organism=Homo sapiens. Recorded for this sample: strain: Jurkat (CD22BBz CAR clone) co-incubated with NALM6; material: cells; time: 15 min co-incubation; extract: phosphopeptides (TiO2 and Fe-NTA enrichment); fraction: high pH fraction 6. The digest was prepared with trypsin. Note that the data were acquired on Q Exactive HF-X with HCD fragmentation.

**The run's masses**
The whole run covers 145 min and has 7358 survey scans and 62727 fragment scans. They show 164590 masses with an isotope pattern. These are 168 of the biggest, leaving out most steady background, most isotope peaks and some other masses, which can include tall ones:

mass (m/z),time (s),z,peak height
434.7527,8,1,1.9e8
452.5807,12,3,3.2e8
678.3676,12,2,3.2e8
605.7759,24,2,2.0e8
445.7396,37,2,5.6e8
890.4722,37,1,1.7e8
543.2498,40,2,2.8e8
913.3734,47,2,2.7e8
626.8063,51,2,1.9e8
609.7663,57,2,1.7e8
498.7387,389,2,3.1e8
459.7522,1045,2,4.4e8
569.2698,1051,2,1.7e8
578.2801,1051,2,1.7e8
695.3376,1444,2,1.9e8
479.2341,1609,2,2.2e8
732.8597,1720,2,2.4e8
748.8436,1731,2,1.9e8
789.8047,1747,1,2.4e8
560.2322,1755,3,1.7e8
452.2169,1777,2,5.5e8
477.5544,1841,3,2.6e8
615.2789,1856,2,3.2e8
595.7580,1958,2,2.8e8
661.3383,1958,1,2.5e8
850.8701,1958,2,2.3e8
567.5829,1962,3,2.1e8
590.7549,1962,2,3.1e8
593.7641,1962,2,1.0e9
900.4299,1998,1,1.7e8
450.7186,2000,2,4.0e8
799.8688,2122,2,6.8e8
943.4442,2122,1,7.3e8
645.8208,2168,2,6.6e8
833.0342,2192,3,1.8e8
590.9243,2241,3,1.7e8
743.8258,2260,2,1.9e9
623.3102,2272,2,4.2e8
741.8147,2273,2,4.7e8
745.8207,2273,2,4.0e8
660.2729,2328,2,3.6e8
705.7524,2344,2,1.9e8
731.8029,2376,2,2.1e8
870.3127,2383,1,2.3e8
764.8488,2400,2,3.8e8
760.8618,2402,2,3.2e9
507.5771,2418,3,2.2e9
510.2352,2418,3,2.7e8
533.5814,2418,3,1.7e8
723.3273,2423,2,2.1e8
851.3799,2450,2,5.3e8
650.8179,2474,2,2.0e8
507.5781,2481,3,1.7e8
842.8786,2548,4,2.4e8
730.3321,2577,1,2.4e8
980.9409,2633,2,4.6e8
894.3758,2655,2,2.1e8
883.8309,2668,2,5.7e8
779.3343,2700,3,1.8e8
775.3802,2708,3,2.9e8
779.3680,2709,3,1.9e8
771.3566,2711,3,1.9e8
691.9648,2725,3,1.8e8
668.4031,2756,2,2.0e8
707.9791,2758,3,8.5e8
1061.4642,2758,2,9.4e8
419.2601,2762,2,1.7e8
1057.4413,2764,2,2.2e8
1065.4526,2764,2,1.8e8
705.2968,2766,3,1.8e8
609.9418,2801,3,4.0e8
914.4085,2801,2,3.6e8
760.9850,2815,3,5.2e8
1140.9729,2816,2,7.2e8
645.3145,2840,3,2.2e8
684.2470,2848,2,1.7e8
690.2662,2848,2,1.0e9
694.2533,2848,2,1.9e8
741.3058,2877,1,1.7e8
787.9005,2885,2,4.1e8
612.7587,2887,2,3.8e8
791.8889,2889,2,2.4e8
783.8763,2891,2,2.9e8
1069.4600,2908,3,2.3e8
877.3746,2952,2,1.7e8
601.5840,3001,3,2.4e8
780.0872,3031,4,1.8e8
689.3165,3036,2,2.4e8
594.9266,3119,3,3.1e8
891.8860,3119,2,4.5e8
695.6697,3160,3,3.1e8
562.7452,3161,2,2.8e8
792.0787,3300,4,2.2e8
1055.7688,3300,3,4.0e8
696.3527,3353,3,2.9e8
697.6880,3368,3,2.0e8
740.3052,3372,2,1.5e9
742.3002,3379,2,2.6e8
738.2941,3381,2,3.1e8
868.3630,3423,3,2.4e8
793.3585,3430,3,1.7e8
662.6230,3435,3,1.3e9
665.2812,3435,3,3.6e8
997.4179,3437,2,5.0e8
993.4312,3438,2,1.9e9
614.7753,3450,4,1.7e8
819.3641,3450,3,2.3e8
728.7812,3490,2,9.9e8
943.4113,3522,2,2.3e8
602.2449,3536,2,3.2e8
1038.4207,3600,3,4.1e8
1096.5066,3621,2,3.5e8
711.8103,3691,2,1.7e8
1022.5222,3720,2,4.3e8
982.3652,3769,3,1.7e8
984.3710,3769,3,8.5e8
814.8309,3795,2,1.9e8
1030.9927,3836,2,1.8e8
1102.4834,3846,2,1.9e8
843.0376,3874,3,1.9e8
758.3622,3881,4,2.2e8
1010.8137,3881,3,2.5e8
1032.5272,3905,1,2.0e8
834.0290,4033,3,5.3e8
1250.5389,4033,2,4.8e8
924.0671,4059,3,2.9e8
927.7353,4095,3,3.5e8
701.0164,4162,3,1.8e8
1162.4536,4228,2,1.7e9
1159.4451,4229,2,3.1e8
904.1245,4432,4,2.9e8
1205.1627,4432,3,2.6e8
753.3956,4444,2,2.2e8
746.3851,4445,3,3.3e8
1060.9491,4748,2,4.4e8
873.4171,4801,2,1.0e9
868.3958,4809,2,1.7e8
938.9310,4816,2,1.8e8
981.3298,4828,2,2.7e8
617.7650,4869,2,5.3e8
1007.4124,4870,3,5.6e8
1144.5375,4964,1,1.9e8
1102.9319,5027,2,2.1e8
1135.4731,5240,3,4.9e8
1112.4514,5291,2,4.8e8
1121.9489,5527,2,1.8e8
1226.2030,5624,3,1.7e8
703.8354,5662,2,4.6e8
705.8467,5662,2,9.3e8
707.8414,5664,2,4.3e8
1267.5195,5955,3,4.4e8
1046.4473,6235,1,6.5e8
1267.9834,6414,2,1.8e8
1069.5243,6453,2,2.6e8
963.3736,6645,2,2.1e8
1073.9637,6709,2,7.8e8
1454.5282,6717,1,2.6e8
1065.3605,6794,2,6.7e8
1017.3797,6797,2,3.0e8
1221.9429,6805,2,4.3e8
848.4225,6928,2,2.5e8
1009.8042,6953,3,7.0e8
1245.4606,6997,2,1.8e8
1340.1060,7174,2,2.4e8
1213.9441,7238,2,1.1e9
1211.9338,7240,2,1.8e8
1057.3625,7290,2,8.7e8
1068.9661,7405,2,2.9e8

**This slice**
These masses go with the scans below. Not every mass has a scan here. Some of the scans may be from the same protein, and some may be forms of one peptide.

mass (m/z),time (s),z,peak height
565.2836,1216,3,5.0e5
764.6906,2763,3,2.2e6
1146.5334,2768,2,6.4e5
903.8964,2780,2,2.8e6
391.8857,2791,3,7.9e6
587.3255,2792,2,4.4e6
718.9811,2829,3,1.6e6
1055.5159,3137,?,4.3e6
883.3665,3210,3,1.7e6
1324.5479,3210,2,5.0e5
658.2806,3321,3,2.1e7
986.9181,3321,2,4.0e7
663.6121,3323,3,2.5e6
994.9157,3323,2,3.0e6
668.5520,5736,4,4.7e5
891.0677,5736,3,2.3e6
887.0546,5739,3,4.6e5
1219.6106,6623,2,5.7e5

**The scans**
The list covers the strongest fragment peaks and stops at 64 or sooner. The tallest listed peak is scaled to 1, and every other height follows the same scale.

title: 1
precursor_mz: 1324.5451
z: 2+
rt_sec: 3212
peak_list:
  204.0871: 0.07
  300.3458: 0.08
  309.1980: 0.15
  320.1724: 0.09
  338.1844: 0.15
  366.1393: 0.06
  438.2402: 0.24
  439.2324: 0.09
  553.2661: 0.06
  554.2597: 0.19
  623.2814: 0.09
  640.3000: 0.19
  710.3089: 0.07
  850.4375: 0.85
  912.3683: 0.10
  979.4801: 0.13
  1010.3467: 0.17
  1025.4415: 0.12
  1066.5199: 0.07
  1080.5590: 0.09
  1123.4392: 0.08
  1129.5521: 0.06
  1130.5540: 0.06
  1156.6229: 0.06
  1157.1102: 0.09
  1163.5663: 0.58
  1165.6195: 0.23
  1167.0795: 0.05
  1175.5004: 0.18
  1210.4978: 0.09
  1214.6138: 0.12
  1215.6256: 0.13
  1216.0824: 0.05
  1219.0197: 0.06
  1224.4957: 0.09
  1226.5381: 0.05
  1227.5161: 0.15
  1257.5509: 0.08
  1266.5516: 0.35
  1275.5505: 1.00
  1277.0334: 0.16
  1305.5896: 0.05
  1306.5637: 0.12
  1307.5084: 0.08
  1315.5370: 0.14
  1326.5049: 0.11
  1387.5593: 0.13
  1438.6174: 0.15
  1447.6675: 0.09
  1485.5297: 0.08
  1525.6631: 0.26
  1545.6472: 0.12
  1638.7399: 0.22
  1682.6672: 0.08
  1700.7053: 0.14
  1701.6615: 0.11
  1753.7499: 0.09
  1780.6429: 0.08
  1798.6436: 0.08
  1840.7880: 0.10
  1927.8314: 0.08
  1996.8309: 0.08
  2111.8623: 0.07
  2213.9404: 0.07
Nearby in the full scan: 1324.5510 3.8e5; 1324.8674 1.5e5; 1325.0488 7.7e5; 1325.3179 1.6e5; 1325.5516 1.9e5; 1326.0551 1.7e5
Peak labels: 309.1980 y_2, 320.1724 b_3-H2O, 338.1844 b_3, 438.2402 y_3, 439.2324 b_4, 553.2661 y_4, 554.2597 b_5, 623.2814 b_6-H3PO4, 640.3000 y_5, 710.3089 b_7-H3PO4, 850.4375 y_7, 912.3683 b_9-H3PO4, 979.4801 y_8, 1010.3467 b_9, 1025.4415 b_10-H3PO4, 1066.5199 y_9, 1123.4392 b_10, 1163.5663 y_10, 1175.5004 y_21-H3PO4^2, 1219.0197 y_22-H3PO4^2, 1224.4957 y_21^2, 1227.5161 b_12-H3PO4, 1275.5505 precursor-H3PO4^2, 1305.5896 y_11-H2O, 1306.5637 y_11-NH3, 1315.5370 precursor-H2O^2, 1387.5593 b_13-H3PO4, 1438.6174 y_12, 1485.5297 b_13, 1525.6631 y_13, 1638.7399 y_14, 1753.7499 y_15, 1780.6429 b_16-H2O, 1798.6436 b_16, 1840.7880 y_16, 1927.8314 y_17, 1996.8309 y_18-H3PO4, 2111.8623 y_19-H3PO4
Proposed sequence: ISHTDS(+79.97)SSDLSDC(+57.02)PSEPLSDEQR(+6.02)
Confidence: good, 85%
Other possibilities: ISHTDSS(+79.97)SDLSDC(+57.02)PSEPLSDEQR(+6.02) (speculative, 15%)
The doubt is over which residue is modified.
Protein: Microtubule cross-linking factor 1 (MTCL1, Q9Y4B5)

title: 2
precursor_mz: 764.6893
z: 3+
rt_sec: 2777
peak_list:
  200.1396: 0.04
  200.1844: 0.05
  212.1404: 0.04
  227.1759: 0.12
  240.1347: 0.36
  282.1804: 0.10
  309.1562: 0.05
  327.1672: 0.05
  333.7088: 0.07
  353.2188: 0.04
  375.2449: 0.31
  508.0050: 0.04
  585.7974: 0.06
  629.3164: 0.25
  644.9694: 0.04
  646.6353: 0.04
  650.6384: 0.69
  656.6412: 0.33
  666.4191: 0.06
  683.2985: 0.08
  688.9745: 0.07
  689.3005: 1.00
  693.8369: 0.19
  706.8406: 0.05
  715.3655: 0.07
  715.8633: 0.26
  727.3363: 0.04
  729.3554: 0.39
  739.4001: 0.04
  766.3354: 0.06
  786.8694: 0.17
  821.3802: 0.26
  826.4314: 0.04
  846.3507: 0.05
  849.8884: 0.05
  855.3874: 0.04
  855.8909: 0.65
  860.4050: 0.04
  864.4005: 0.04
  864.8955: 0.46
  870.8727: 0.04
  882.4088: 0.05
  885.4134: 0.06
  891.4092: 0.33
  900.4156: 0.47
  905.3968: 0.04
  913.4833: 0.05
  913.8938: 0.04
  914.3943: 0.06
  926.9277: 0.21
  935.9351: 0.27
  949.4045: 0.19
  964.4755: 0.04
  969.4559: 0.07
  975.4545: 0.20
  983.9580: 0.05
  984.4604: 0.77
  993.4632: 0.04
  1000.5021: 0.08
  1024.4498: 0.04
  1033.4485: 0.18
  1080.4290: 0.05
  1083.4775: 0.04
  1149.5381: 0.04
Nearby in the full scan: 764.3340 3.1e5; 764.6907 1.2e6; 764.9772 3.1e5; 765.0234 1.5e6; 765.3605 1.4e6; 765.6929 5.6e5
Peak labels: 227.1759 b_2, 240.1347 internal PAA, 282.1804 internal LPA, 327.1672 internal PAAS, 333.7088 y_5^2, 353.2188 internal LPAA, 375.2449 y_3, 585.7974 y_11^2, 629.3164 y_12^2, 689.3005 y_20^3, 693.8369 y_13^2, 729.3554 y_14^2, 786.8694 y_15^2, 821.3802 y_16-H3PO4^2, 864.8955 y_17-H3PO4^2, 900.4156 y_18-H3PO4^2, 913.8938 y_17^2, 914.3943 y_17^2 iso1, 935.9351 y_19-H3PO4^2, 949.4045 y_18^2, 984.4604 y_20-H3PO4^2, 1024.4498 y_20-H2O^2, 1033.4485 y_20^2
Proposed sequence: LLPAASS(+79.97)DAESGTGSSDR(+6.02)EPPR(+6.02)
Confidence: good, 95%
Protein: Microtubule cross-linking factor 1 (MTCL1, Q9Y4B5)

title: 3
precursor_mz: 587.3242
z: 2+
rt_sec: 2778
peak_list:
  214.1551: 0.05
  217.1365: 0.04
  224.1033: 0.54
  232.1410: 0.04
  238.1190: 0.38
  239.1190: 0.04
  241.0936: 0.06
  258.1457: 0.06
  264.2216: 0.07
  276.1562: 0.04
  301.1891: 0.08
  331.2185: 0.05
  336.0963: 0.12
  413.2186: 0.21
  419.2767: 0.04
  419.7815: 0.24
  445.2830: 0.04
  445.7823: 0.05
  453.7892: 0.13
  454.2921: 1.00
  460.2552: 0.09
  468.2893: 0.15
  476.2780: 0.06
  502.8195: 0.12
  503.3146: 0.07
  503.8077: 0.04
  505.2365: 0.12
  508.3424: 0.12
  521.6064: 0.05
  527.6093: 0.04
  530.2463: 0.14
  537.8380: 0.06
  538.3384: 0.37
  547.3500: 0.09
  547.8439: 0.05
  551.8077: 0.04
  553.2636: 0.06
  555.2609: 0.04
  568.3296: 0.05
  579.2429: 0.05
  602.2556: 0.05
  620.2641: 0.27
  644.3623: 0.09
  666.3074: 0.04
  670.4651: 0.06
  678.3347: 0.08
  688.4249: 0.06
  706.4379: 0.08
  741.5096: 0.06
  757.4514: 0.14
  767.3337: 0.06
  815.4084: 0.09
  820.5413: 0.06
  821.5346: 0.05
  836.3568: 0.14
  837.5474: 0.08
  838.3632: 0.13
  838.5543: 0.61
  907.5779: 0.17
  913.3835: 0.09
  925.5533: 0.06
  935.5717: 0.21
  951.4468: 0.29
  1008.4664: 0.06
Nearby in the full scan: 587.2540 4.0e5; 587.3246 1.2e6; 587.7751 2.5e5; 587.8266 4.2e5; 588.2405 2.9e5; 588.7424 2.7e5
Peak labels: 238.1190 b_3-H3PO4, 264.2216 y_2, 331.2185 internal PAR(+6.02), 336.0963 b_3, 419.7815 y_7^2, 454.2921 y_8-H3PO4^2, 502.8195 y_9-H3PO4^2, 508.3424 y_4, 538.3384 precursor-H3PO4^2, 551.8077 y_9^2, 568.3296 b_6-H3PO4, 666.3074 b_6, 670.4651 y_5, 688.4249 internal PAR(+6.02)PFL, 741.5096 y_6, 821.5346 y_7-NH3, 838.5543 y_7, 907.5779 y_8-H3PO4
Proposed sequence: APS(+79.97)PAR(+6.02)PFLK(+4.03)
Confidence: firm, 99%
Protein: Microtubule cross-linking factor 1 (MTCL1, Q9Y4B5)

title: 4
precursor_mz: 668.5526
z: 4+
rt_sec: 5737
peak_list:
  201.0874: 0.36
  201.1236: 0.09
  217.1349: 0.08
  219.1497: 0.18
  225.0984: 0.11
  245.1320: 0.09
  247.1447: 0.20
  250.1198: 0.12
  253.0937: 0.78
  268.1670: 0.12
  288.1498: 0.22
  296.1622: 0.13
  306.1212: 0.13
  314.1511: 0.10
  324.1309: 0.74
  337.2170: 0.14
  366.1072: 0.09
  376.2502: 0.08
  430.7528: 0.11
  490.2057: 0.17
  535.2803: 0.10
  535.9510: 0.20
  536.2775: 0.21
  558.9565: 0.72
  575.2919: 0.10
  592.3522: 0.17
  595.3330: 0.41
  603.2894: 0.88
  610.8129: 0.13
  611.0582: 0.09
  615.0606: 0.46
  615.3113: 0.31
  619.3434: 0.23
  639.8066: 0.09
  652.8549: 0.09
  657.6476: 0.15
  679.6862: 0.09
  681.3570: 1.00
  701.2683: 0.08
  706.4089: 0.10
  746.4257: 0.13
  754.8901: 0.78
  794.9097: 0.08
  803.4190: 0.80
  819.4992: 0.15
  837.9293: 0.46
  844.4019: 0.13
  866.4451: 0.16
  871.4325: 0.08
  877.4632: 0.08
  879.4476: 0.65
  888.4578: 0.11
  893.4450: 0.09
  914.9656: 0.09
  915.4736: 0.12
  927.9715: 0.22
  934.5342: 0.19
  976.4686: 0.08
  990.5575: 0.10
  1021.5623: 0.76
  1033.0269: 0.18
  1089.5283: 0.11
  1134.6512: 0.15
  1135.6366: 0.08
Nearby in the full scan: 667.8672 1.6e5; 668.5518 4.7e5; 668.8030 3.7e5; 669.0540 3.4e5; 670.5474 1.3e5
Peak labels: 201.1236 internal SL, 225.0984 a_2, 253.0937 b_2, 306.1212 b_3-H2O, 324.1309 b_3, 366.1072 internal PTS(+79.97), 430.7528 y_7^2, 490.2057 b_5-H3PO4, 535.9510 y_14^3, 595.3330 y_10^2, 603.2894 b_6-H3PO4, 657.6476 y_17^3, 681.3570 y_12^2, 701.2683 b_6, 754.8901 y_13^2, 794.9097 y_14-NH3^2, 803.4190 y_14^2, 837.9293 y_15-H3PO4^2, 888.4578 y_16-H3PO4^2
Proposed sequence: DHAPS(+79.97)IPTS(+79.97)PFGDSLESSTELR(+6.02)R(+6.02)
Confidence: firm, 98%
Protein: Microtubule cross-linking factor 1 (MTCL1, Q9Y4B5)

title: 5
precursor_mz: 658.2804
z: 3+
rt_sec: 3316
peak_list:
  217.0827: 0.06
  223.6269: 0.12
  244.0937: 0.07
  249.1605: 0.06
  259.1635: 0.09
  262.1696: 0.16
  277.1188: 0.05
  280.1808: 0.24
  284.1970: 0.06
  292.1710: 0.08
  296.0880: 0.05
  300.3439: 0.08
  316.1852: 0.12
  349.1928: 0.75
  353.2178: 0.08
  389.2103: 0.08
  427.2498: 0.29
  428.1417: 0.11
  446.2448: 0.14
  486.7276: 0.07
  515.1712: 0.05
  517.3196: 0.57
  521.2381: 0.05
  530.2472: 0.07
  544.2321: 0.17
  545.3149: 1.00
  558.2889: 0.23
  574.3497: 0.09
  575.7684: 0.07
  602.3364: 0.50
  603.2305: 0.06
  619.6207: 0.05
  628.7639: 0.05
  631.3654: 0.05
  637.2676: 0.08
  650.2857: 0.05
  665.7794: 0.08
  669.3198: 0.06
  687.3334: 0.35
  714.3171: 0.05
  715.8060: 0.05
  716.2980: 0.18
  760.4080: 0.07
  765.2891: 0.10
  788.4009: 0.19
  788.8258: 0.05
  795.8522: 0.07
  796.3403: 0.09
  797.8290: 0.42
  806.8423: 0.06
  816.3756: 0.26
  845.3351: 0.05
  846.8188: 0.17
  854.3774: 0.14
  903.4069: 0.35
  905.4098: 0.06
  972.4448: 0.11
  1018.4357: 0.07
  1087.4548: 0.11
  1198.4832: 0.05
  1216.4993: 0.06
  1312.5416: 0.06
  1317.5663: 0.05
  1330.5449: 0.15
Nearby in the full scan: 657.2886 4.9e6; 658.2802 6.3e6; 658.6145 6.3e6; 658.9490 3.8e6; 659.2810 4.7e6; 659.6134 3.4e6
Peak labels: 217.0827 internal SE, 223.6269 b_4^2, 244.0937 internal GGE, 262.1696 y_2-H2O, 277.1188 internal FE, 280.1808 y_2, 292.1710 b_2, 349.1928 b_3, 427.2498 y_3, 446.2448 b_4, 486.7276 b_10-H3PO4^2, 517.3196 a_5, 530.2472 b_11-H3PO4^2, 544.2321 y_9-H3PO4^2, 545.3149 b_5, 558.2889 y_4, 602.3364 b_6, 637.2676 y_11-H3PO4^2, 665.7794 y_12-H3PO4^2, 669.3198 y_5-H2O, 687.3334 y_5, 760.4080 a_8, 765.2891 b_14-NH3^2, 788.4009 b_8, 816.3756 y_6, 903.4069 y_7, 972.4448 b_10-H3PO4, 1018.4357 y_8, 1087.4548 y_9-H3PO4, 1216.4993 y_10-H3PO4, 1317.5663 b_13-H3PO4, 1330.5449 y_12-H3PO4
Proposed sequence: R(+6.02)EGPVGGES(+79.97)DSEEMFEK(+4.03)
Confidence: firm, 99%
Protein: Microtubule cross-linking factor 1 (MTCL1, Q9Y4B5)

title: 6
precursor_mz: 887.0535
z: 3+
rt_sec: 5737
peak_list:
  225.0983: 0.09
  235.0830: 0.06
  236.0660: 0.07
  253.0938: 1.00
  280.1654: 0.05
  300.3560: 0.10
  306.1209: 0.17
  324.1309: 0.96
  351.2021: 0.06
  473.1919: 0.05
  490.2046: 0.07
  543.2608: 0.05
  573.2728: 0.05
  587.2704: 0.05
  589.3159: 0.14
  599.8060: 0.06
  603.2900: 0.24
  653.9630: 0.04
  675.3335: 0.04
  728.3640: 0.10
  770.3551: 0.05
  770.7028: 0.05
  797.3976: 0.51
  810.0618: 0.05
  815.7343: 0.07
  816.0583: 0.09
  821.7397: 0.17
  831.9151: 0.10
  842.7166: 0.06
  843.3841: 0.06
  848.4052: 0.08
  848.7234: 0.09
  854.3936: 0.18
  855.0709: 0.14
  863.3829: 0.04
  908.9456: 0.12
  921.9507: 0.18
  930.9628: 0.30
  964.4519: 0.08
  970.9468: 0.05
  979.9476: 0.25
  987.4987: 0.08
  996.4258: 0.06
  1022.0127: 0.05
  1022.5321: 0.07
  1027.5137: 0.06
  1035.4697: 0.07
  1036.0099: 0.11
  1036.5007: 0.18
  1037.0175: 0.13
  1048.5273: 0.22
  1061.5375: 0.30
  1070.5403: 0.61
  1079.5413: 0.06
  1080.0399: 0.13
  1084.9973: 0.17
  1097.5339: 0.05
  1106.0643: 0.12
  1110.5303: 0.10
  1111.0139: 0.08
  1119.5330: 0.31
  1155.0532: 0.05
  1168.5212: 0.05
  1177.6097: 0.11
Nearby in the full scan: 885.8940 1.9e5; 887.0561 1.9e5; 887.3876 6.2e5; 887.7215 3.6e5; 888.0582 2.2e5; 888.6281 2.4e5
Relative to scan 4, this peptide measures about 12.04 Da lighter. The peaks in common include that scan's b_2 and b_3. Shifted by that mass, divided by the ion's charge: that scan's y_10^2 to 589.3159, y_12^2 to 675.3335, y_14^2 to 797.3976.
Peak labels: 225.0983 a_2, 235.0830 b_2-H2O, 253.0938 b_2, 306.1209 b_3-H2O, 324.1309 b_3, 490.2046 b_5-H3PO4, 589.3159 y_10^2, 603.2900 b_6-H3PO4, 675.3335 y_12^2, 797.3976 y_14^2, 831.9151 y_15-H3PO4^2, 854.3936 precursor-H3PO4^3, 930.9628 y_17-H3PO4^2, 970.9468 y_17-H2O^2, 979.9476 y_17^2, 987.4987 y_18-H3PO4^2, 1036.5007 y_18^2, 1119.5330 y_20-H3PO4^2, 1155.0532 y_21-H3PO4^2, 1168.5212 y_20^2, 1177.6097 y_10
Proposed sequence: DHAPS(+79.97)IPTS(+79.97)PFGDSLESSTELRR
Confidence: good, 90%
Protein: Microtubule cross-linking factor 1 (MTCL1, Q9Y4B5)

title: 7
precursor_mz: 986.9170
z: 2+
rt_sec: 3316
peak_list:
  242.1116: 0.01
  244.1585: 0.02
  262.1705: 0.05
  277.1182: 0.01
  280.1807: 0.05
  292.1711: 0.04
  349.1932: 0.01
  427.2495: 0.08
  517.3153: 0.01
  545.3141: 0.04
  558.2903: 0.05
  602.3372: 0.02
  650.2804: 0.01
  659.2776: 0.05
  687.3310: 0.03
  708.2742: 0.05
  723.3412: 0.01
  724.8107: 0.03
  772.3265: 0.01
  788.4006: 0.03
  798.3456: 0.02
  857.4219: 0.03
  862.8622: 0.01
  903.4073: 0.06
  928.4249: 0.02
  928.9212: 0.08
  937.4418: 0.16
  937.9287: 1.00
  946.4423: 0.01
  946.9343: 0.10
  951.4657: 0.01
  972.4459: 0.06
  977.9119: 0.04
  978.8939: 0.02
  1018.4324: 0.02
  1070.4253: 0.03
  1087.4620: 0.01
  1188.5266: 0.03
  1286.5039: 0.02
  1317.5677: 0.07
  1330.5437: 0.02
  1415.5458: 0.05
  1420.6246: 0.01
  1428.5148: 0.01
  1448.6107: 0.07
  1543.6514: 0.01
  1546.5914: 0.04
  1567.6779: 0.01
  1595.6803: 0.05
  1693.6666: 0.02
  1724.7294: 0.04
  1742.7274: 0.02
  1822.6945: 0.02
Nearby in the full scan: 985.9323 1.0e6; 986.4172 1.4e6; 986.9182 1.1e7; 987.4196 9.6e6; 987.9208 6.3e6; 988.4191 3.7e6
Same neutral mass as scan 5, in a different charge state and at about the same time. Recurring here: scan 5's b_6, b_8, y_2, y_3, y_4, y_5, y_7 and y_8.
Peak labels: 262.1705 y_2-H2O, 277.1182 internal FE, 280.1807 y_2, 292.1711 b_2, 349.1932 b_3, 427.2495 y_3, 517.3153 a_5, 545.3141 b_5, 558.2903 y_4, 602.3372 b_6, 687.3310 y_5, 708.2742 b_13^2, 724.8107 b_14-H3PO4^2, 788.4006 b_8, 798.3456 b_15-H3PO4^2, 857.4219 b_9-H3PO4, 862.8622 b_16-H3PO4^2, 903.4073 y_7, 937.9287 precursor-H3PO4^2, 972.4459 b_10-H3PO4, 977.9119 precursor-H2O^2, 1018.4324 y_8, 1070.4253 b_10, 1087.4620 y_9-H3PO4, 1188.5266 b_12-H3PO4, 1286.5039 b_12, 1317.5677 b_13-H3PO4, 1330.5437 y_12-H3PO4, 1415.5458 b_13, 1428.5148 y_12, 1448.6107 b_14-H3PO4, 1546.5914 b_14, 1595.6803 b_15-H3PO4, 1693.6666 b_15, 1724.7294 b_16-H3PO4, 1822.6945 b_16
Proposed sequence: R(+6.02)EGPVGGES(+79.97)DSEEMFEK(+4.03)
Confidence: firm, 99%
Protein: Microtubule cross-linking factor 1 (MTCL1, Q9Y4B5)

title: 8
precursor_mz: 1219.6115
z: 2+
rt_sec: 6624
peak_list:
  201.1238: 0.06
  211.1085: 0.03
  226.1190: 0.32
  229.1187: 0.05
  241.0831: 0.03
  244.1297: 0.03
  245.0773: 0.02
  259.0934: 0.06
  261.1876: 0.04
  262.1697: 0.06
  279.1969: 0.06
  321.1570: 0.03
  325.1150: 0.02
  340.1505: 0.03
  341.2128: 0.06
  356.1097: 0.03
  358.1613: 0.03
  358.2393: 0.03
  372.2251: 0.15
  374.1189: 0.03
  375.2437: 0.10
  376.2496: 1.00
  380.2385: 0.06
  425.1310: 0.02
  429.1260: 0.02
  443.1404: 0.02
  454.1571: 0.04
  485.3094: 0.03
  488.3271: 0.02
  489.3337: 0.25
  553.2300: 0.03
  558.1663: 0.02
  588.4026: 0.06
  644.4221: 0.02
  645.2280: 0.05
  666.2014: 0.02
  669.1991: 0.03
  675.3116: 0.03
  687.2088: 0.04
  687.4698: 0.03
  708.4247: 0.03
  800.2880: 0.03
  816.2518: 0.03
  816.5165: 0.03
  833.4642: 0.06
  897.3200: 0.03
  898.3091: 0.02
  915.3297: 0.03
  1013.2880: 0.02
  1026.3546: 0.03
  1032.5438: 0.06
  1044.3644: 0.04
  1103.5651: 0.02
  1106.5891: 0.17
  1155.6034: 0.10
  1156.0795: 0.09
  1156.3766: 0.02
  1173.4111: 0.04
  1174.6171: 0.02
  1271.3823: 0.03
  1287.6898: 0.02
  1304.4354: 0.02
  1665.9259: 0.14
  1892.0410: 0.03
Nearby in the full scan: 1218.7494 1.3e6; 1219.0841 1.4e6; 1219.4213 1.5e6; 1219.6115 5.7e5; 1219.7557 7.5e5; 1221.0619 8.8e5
Peak labels: 226.1190 b_3, 645.2280 internal PPGS(+79.97)PE, 675.3116 b_8-H3PO4, 833.4642 y_18^2, 1032.5438 y_11, 1103.5651 y_12, 1106.5891 y_24-H3PO4^2, 1174.6171 y_13, 1287.6898 y_14, 1665.9259 y_18, 1892.0410 y_20
Proposed sequence: GAPPGS(+79.97)PEPPALLAAPLAAGAC(+57.02)PGGR(+6.02)
Confidence: fair, 75%
Protein: Microtubule cross-linking factor 1 (MTCL1, Q9Y4B5), if the peptide is right

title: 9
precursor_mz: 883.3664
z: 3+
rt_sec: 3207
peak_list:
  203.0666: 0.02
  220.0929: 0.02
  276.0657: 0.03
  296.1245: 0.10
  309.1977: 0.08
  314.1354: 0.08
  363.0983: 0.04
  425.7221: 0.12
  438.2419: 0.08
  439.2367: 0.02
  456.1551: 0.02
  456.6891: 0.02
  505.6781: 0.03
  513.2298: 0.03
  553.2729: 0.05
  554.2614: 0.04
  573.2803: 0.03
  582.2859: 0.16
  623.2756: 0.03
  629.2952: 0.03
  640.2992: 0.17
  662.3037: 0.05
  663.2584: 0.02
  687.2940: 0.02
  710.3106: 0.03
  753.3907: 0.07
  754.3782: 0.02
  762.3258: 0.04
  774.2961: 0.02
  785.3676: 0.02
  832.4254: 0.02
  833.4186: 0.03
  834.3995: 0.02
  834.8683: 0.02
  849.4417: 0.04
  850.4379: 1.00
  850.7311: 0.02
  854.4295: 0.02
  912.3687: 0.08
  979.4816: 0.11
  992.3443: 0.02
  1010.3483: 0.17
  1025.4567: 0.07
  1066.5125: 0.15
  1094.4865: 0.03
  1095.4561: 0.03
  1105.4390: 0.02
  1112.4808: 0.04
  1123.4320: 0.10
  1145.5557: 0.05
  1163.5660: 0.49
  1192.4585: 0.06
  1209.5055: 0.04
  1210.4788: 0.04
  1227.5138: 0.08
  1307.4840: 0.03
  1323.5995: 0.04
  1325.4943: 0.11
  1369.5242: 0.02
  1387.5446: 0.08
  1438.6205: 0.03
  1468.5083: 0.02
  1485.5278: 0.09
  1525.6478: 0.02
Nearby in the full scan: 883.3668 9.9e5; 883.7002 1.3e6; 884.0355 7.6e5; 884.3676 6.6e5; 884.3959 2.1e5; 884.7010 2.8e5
Same neutral mass as scan 1, in a different charge state and at about the same time. Recurring here: that scan's y_4, y_5, y_7, y_8, y_9, y_10, y_12 and y_13.
Peak labels: 203.0666 internal SD, 276.0657 internal DC(+57.02), 296.1245 internal PSE-H2O, 309.1977 y_2, 314.1354 internal PSE, 363.0983 internal SDC(+57.02), 425.7221 y_7^2, 438.2419 y_3, 439.2367 b_4, 456.6891 b_9-H3PO4^2, 505.6781 b_9^2, 513.2298 b_10-H3PO4^2, 553.2729 y_4, 554.2614 b_5, 573.2803 y_10-H2O^2, 582.2859 y_10^2, 623.2756 b_6-H3PO4, 640.2992 y_5, 662.3037 y_11^2, 663.2584 b_12^2, 710.3106 b_7-H3PO4, 753.3907 y_6, 832.4254 y_7-H2O, 833.4186 y_7-NH3, 850.4379 y_7, 912.3687 b_9-H3PO4, 979.4816 y_8, 992.3443 b_9-H2O, 1010.3483 b_9, 1025.4567 b_10-H3PO4, 1066.5125 y_9, 1105.4390 y_19^2, 1112.4808 b_11-H3PO4, 1123.4320 b_10, 1145.5557 y_10-H2O, 1163.5660 y_10, 1192.4585 b_11-H2O, 1210.4788 b_11, 1227.5138 b_12-H3PO4, 1307.4840 b_12-H2O, 1323.5995 y_11, 1325.4943 b_12, 1387.5446 b_13-H3PO4, 1438.6205 y_12, 1485.5278 b_13, 1525.6478 y_13
Proposed sequence: ISHTDS(+79.97)SSDLSDC(+57.02)PSEPLSDEQR(+6.02)
Confidence: tentative, 55%
Other possibilities: ISHTDSS(+79.97)SDLSDC(+57.02)PSEPLSDEQR(+6.02) (speculative, 30%); ISHTDSSS(+79.97)DLSDC(+57.02)PSEPLSDEQR(+6.02) (speculative, 5%)
The doubt is over which residue is modified.
Protein: Microtubule cross-linking factor 1 (MTCL1, Q9Y4B5)

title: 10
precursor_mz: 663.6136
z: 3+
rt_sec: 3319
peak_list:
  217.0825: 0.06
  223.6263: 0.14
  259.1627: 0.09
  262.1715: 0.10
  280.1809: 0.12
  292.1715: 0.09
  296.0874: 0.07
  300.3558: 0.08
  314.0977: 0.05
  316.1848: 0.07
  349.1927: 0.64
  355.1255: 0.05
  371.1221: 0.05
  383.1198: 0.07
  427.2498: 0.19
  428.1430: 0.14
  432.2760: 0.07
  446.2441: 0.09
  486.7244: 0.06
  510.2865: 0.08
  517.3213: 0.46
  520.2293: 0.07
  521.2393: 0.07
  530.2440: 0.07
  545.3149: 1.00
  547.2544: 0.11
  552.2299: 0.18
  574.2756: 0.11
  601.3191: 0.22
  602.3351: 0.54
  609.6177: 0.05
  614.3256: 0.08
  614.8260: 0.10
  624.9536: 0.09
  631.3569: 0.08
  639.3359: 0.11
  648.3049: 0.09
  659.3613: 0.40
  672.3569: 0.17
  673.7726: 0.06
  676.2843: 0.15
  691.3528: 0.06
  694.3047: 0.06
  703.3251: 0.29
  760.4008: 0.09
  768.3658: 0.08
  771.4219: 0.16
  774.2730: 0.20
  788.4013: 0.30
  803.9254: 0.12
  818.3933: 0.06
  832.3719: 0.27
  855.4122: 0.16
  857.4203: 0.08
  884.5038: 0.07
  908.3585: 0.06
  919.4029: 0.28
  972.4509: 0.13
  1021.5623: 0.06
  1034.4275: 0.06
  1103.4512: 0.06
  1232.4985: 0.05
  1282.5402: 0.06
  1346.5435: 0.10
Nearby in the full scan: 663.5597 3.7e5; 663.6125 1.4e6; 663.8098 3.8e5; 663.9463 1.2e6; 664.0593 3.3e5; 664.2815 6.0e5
Relative to scan 7, the neutral mass is about 16.00 Da heavier. The peaks in common include that scan's b_2, b_3, b_5, b_6, b_8, y_2 and y_3. Shifted by that mass: scan 7's y_5 to 703.3251, y_7 to 919.4029, y_8 to 1034.4275.
Peak labels: 217.0825 internal SE, 223.6263 b_4^2, 262.1715 y_2-H2O, 280.1809 y_2, 292.1715 b_2, 349.1927 b_3, 427.2498 y_3, 446.2441 b_4, 486.7244 b_10-H3PO4^2, 510.2865 y_4-CH4SO, 517.3213 a_5, 530.2440 b_11-H3PO4^2, 545.3149 b_5, 552.2299 y_9-H3PO4^2, 602.3351 b_6, 659.3613 b_7, 673.7726 y_12-H3PO4^2, 703.3251 y_5, 760.4008 a_8, 788.4013 b_8, 832.3719 y_6, 857.4203 b_9-H3PO4, 919.4029 y_7, 972.4509 b_10-H3PO4, 1034.4275 y_8, 1103.4512 y_9-H3PO4, 1232.4985 y_10-H3PO4, 1346.5435 y_12-H3PO4
Proposed sequence: R(+6.02)EGPVGGES(+79.97)DSEEM(+15.99)FEK(+4.03)
Confidence: firm, 99%
Protein: Microtubule cross-linking factor 1 (MTCL1, Q9Y4B5)

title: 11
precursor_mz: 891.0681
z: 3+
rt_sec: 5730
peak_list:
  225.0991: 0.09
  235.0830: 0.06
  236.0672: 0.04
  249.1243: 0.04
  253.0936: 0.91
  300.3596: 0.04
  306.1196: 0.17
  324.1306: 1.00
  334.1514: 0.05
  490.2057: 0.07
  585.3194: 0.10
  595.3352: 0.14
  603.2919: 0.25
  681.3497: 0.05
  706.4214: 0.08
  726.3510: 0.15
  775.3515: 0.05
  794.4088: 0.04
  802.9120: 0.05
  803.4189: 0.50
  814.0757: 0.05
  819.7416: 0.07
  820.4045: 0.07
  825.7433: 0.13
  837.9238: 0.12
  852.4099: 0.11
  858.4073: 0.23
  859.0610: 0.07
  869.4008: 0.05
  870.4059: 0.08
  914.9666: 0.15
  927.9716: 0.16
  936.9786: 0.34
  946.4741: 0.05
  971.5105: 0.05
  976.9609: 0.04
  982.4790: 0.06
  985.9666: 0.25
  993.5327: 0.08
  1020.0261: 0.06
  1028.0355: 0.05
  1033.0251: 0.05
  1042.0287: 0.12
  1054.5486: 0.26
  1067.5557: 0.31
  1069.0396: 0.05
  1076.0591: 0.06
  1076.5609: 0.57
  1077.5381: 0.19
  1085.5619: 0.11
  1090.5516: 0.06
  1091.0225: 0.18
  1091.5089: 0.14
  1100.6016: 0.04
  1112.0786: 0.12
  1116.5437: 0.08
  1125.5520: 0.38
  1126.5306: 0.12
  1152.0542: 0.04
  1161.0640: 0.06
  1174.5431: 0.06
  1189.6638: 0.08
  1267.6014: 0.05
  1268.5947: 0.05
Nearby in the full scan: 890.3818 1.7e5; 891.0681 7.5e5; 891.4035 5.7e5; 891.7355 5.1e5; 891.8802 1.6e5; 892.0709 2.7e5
The same neutral mass as scan 4, in a different charge state and at about the same time. Recurring here: that scan's b_2, b_3, y_10^2, y_12^2 and y_14^2.
Peak labels: 225.0991 a_2, 235.0830 b_2-H2O, 253.0936 b_2, 306.1196 b_3-H2O, 324.1306 b_3, 490.2057 b_5-H3PO4, 595.3352 y_10^2, 603.2919 b_6-H3PO4, 681.3497 y_12^2, 794.4088 y_14-H2O^2, 803.4189 y_14^2, 837.9238 y_15-H3PO4^2, 858.4073 precursor-H3PO4^3, 936.9786 y_17-H3PO4^2, 976.9609 y_17-H2O^2, 985.9666 y_17^2, 993.5327 y_18-H3PO4^2, 1125.5520 y_20-H3PO4^2, 1161.0640 y_21-H3PO4^2, 1174.5431 y_20^2, 1189.6638 y_10
Proposed sequence: DHAPS(+79.97)IPTS(+79.97)PFGDSLESSTELR(+6.02)R(+6.02)
Confidence: good, 90%
Protein: Microtubule cross-linking factor 1 (MTCL1, Q9Y4B5)

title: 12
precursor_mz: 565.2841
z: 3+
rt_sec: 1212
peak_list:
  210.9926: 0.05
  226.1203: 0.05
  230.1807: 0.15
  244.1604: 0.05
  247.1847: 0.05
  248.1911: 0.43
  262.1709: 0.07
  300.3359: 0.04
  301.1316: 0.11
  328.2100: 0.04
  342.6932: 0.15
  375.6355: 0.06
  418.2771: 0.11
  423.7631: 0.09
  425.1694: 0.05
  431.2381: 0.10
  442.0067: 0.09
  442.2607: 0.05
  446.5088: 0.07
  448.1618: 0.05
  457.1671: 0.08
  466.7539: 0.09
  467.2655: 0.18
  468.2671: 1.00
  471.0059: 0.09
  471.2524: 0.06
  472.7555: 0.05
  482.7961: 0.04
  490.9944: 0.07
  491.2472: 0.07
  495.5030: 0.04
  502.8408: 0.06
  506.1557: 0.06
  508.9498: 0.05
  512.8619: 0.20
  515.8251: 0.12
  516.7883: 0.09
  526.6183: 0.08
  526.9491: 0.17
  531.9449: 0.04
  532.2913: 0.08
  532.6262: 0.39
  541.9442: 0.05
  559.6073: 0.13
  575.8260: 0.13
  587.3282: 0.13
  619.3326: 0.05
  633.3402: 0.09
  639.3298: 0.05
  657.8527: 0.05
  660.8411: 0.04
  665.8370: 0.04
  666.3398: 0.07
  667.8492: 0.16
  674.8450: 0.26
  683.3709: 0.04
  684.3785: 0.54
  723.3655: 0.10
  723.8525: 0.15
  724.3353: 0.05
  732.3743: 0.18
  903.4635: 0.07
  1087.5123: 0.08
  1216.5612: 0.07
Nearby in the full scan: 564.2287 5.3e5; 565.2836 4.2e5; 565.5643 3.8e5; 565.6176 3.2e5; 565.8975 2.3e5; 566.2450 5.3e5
Peak labels: 230.1807 y_2-H2O, 244.1604 b_2-H2O, 248.1911 y_2, 262.1709 b_2, 418.2771 y_7^2, 482.7961 y_8^2, 532.6262 precursor-H3PO4^3, 559.6073 precursor-NH3^3, 575.8260 y_10^2, 633.3402 y_11^2, 667.8492 y_12-H3PO4^2, 674.8450 b_12-H3PO4^2, 723.3655 b_13-H3PO4^2, 732.3743 y_13-H3PO4^2
Proposed sequence: K(+4.03)ES(+79.97)DGEESR(+6.02)LPQPK(+4.03)
Confidence: firm, 99%
Protein: Microtubule cross-linking factor 1 (MTCL1, Q9Y4B5)

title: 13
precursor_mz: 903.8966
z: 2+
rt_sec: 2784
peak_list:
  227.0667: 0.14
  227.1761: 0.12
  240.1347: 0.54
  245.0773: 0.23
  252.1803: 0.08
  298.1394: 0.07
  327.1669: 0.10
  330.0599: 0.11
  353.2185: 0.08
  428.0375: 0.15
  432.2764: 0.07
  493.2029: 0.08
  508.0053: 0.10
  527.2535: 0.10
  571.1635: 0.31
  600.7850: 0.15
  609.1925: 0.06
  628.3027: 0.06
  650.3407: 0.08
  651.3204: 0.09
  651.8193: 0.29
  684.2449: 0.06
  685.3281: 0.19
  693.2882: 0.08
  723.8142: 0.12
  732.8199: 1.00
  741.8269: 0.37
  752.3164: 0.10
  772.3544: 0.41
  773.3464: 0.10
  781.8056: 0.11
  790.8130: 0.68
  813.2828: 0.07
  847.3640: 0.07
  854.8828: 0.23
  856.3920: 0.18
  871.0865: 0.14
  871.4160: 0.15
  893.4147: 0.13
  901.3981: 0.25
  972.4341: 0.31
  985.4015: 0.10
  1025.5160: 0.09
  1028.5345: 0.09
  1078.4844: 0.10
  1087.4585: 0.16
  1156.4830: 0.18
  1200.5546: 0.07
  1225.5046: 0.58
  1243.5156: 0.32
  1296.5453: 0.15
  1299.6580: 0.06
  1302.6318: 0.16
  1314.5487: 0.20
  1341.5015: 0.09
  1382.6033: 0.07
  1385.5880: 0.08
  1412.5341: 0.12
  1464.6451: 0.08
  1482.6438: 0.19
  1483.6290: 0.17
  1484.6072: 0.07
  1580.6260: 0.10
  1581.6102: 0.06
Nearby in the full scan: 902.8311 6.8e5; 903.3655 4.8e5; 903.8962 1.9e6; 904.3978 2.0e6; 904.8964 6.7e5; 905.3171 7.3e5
Peak labels: 227.1761 b_2, 240.1347 internal PAA, 327.1669 internal PAAS, 353.2185 internal LPAA, 527.2535 y_5, 609.1925 internal PAASS(+79.97)D, 628.3027 y_6, 685.3281 y_7, 741.8269 y_16-H3PO4^2, 772.3544 y_8, 781.8056 y_16-H2O^2, 790.8130 y_16^2, 847.3640 y_17^2, 901.3981 y_9, 972.4341 y_10, 1087.4585 y_11, 1156.4830 y_12-H3PO4, 1243.5156 y_13-H3PO4, 1314.5487 y_14-H3PO4, 1341.5015 y_13, 1385.5880 y_15-H3PO4, 1412.5341 y_14, 1482.6438 y_16-H3PO4, 1580.6260 y_16
Proposed sequence: LLPAASS(+79.97)DAESGTGSSDR(+6.02)
Confidence: good, 90%
Other possibilities: LLPAAS(+79.97)SDAESGTGSSDR(+6.02) (speculative, 5%)
The doubt is over which residue is modified.
Protein: Microtubule cross-linking factor 1 (MTCL1, Q9Y4B5)

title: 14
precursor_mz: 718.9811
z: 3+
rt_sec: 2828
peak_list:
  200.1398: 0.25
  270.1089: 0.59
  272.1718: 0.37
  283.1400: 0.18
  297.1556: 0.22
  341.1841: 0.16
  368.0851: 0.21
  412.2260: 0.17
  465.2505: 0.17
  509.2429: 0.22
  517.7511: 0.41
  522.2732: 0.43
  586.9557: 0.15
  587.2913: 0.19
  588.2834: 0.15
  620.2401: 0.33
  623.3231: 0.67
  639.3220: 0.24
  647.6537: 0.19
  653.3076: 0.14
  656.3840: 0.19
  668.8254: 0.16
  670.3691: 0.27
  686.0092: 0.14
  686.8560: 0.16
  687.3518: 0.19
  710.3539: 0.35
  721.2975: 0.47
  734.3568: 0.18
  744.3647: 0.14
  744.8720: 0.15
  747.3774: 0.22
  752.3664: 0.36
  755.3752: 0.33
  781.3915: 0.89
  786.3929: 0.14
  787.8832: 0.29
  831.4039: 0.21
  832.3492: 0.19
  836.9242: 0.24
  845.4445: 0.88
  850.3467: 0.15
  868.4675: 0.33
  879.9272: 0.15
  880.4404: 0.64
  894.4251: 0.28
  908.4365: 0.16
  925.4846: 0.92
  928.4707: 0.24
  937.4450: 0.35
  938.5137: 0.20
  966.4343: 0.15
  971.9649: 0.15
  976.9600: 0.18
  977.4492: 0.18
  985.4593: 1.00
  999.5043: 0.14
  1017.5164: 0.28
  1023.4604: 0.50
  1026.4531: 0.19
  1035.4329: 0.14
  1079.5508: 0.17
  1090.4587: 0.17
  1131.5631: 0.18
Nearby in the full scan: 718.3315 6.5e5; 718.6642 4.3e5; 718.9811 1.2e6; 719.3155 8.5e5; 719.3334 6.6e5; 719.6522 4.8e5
Peak labels: 270.1089 b_3-H3PO4, 283.1400 internal PGQ, 368.0851 b_3, 465.2505 y_4-H3PO4, 517.7511 y_10-H3PO4^2, 522.2732 y_5-H3PO4, 620.2401 y_5, 623.3231 y_6-H3PO4, 653.3076 b_12^2, 656.3840 internal PR(+6.02)PELG, 668.8254 b_13-H3PO4^2, 721.2975 y_6, 752.3664 y_7-H3PO4, 755.3752 b_7-H3PO4, 845.4445 y_16-H3PO4^2, 850.3467 y_7, 868.4675 b_8-H3PO4, 894.4251 y_16^2, 925.4846 b_9-H3PO4, 937.4450 y_9-H3PO4, 966.4343 b_8, 985.4593 y_18-H2O^2, 1023.4604 b_9, 1035.4329 y_9, 1079.5508 b_11-H3PO4
Proposed sequence: S(+79.97)AEPR(+6.02)PELGPGQETGTNS(+79.97)R(+6.02)
Confidence: fair, 70%
Other possibilities: S(+79.97)AEPR(+6.02)PELGPGQETGT(+79.97)NSR(+6.02) (speculative, 30%)
The doubt is over which residue is modified.
Protein: Microtubule cross-linking factor 1 (MTCL1, Q9Y4B5)

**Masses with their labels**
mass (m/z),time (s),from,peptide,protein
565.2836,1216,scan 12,K(+4.03)ES(+79.97)DGEESR(+6.02)LPQPK(+4.03),MTCL1
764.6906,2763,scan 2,LLPAASS(+79.97)DAESGTGSSDR(+6.02)EPPR(+6.02),MTCL1
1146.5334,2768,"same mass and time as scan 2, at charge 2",LLPAASS(+79.97)DAESGTGSSDR(+6.02)EPPR(+6.02),MTCL1
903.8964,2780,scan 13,LLPAASS(+79.97)DAESGTGSSDR(+6.02) (site uncertain),MTCL1
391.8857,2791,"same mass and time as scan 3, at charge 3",APS(+79.97)PAR(+6.02)PFLK(+4.03),MTCL1
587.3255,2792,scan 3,APS(+79.97)PAR(+6.02)PFLK(+4.03),MTCL1
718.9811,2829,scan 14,S(+79.97)AEPR(+6.02)PELGPGQETGTNS(+79.97)R(+6.02) (site uncertain),MTCL1
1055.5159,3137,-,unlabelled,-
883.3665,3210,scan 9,ISHTDS(+79.97)SSDLSDC(+57.02)PSEPLSDEQR(+6.02) (site uncertain),MTCL1
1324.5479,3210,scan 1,ISHTDS(+79.97)SSDLSDC(+57.02)PSEPLSDEQR(+6.02) (site uncertain),MTCL1
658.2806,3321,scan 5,R(+6.02)EGPVGGES(+79.97)DSEEMFEK(+4.03),MTCL1
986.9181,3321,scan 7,R(+6.02)EGPVGGES(+79.97)DSEEMFEK(+4.03),MTCL1
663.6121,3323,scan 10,R(+6.02)EGPVGGES(+79.97)DSEEM(+15.99)FEK(+4.03),MTCL1
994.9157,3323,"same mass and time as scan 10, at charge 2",R(+6.02)EGPVGGES(+79.97)DSEEM(+15.99)FEK(+4.03),MTCL1
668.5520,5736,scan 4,DHAPS(+79.97)IPTS(+79.97)PFGDSLESSTELR(+6.02)R(+6.02),MTCL1
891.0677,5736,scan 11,DHAPS(+79.97)IPTS(+79.97)PFGDSLESSTELR(+6.02)R(+6.02),MTCL1
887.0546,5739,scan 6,DHAPS(+79.97)IPTS(+79.97)PFGDSLESSTELRR,MTCL1
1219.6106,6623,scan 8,GAPPGS(+79.97)PEPPALLAAPLAAGAC(+57.02)PGGR(+6.02) (uncertain),"MTCL1, if the peptide is right"

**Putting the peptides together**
- Scans 1, 2, 3, 4, 5, 6, 7, 9, 10, 11, 12, 13 and 14: 8 peptides of Microtubule cross-linking factor 1 (MTCL1, Q9Y4B5). These scans cover residues 41-50, 203-247, 614-636, 754-784 and 1791-1809 of its 1905 residues. Scan 8 may belong here too.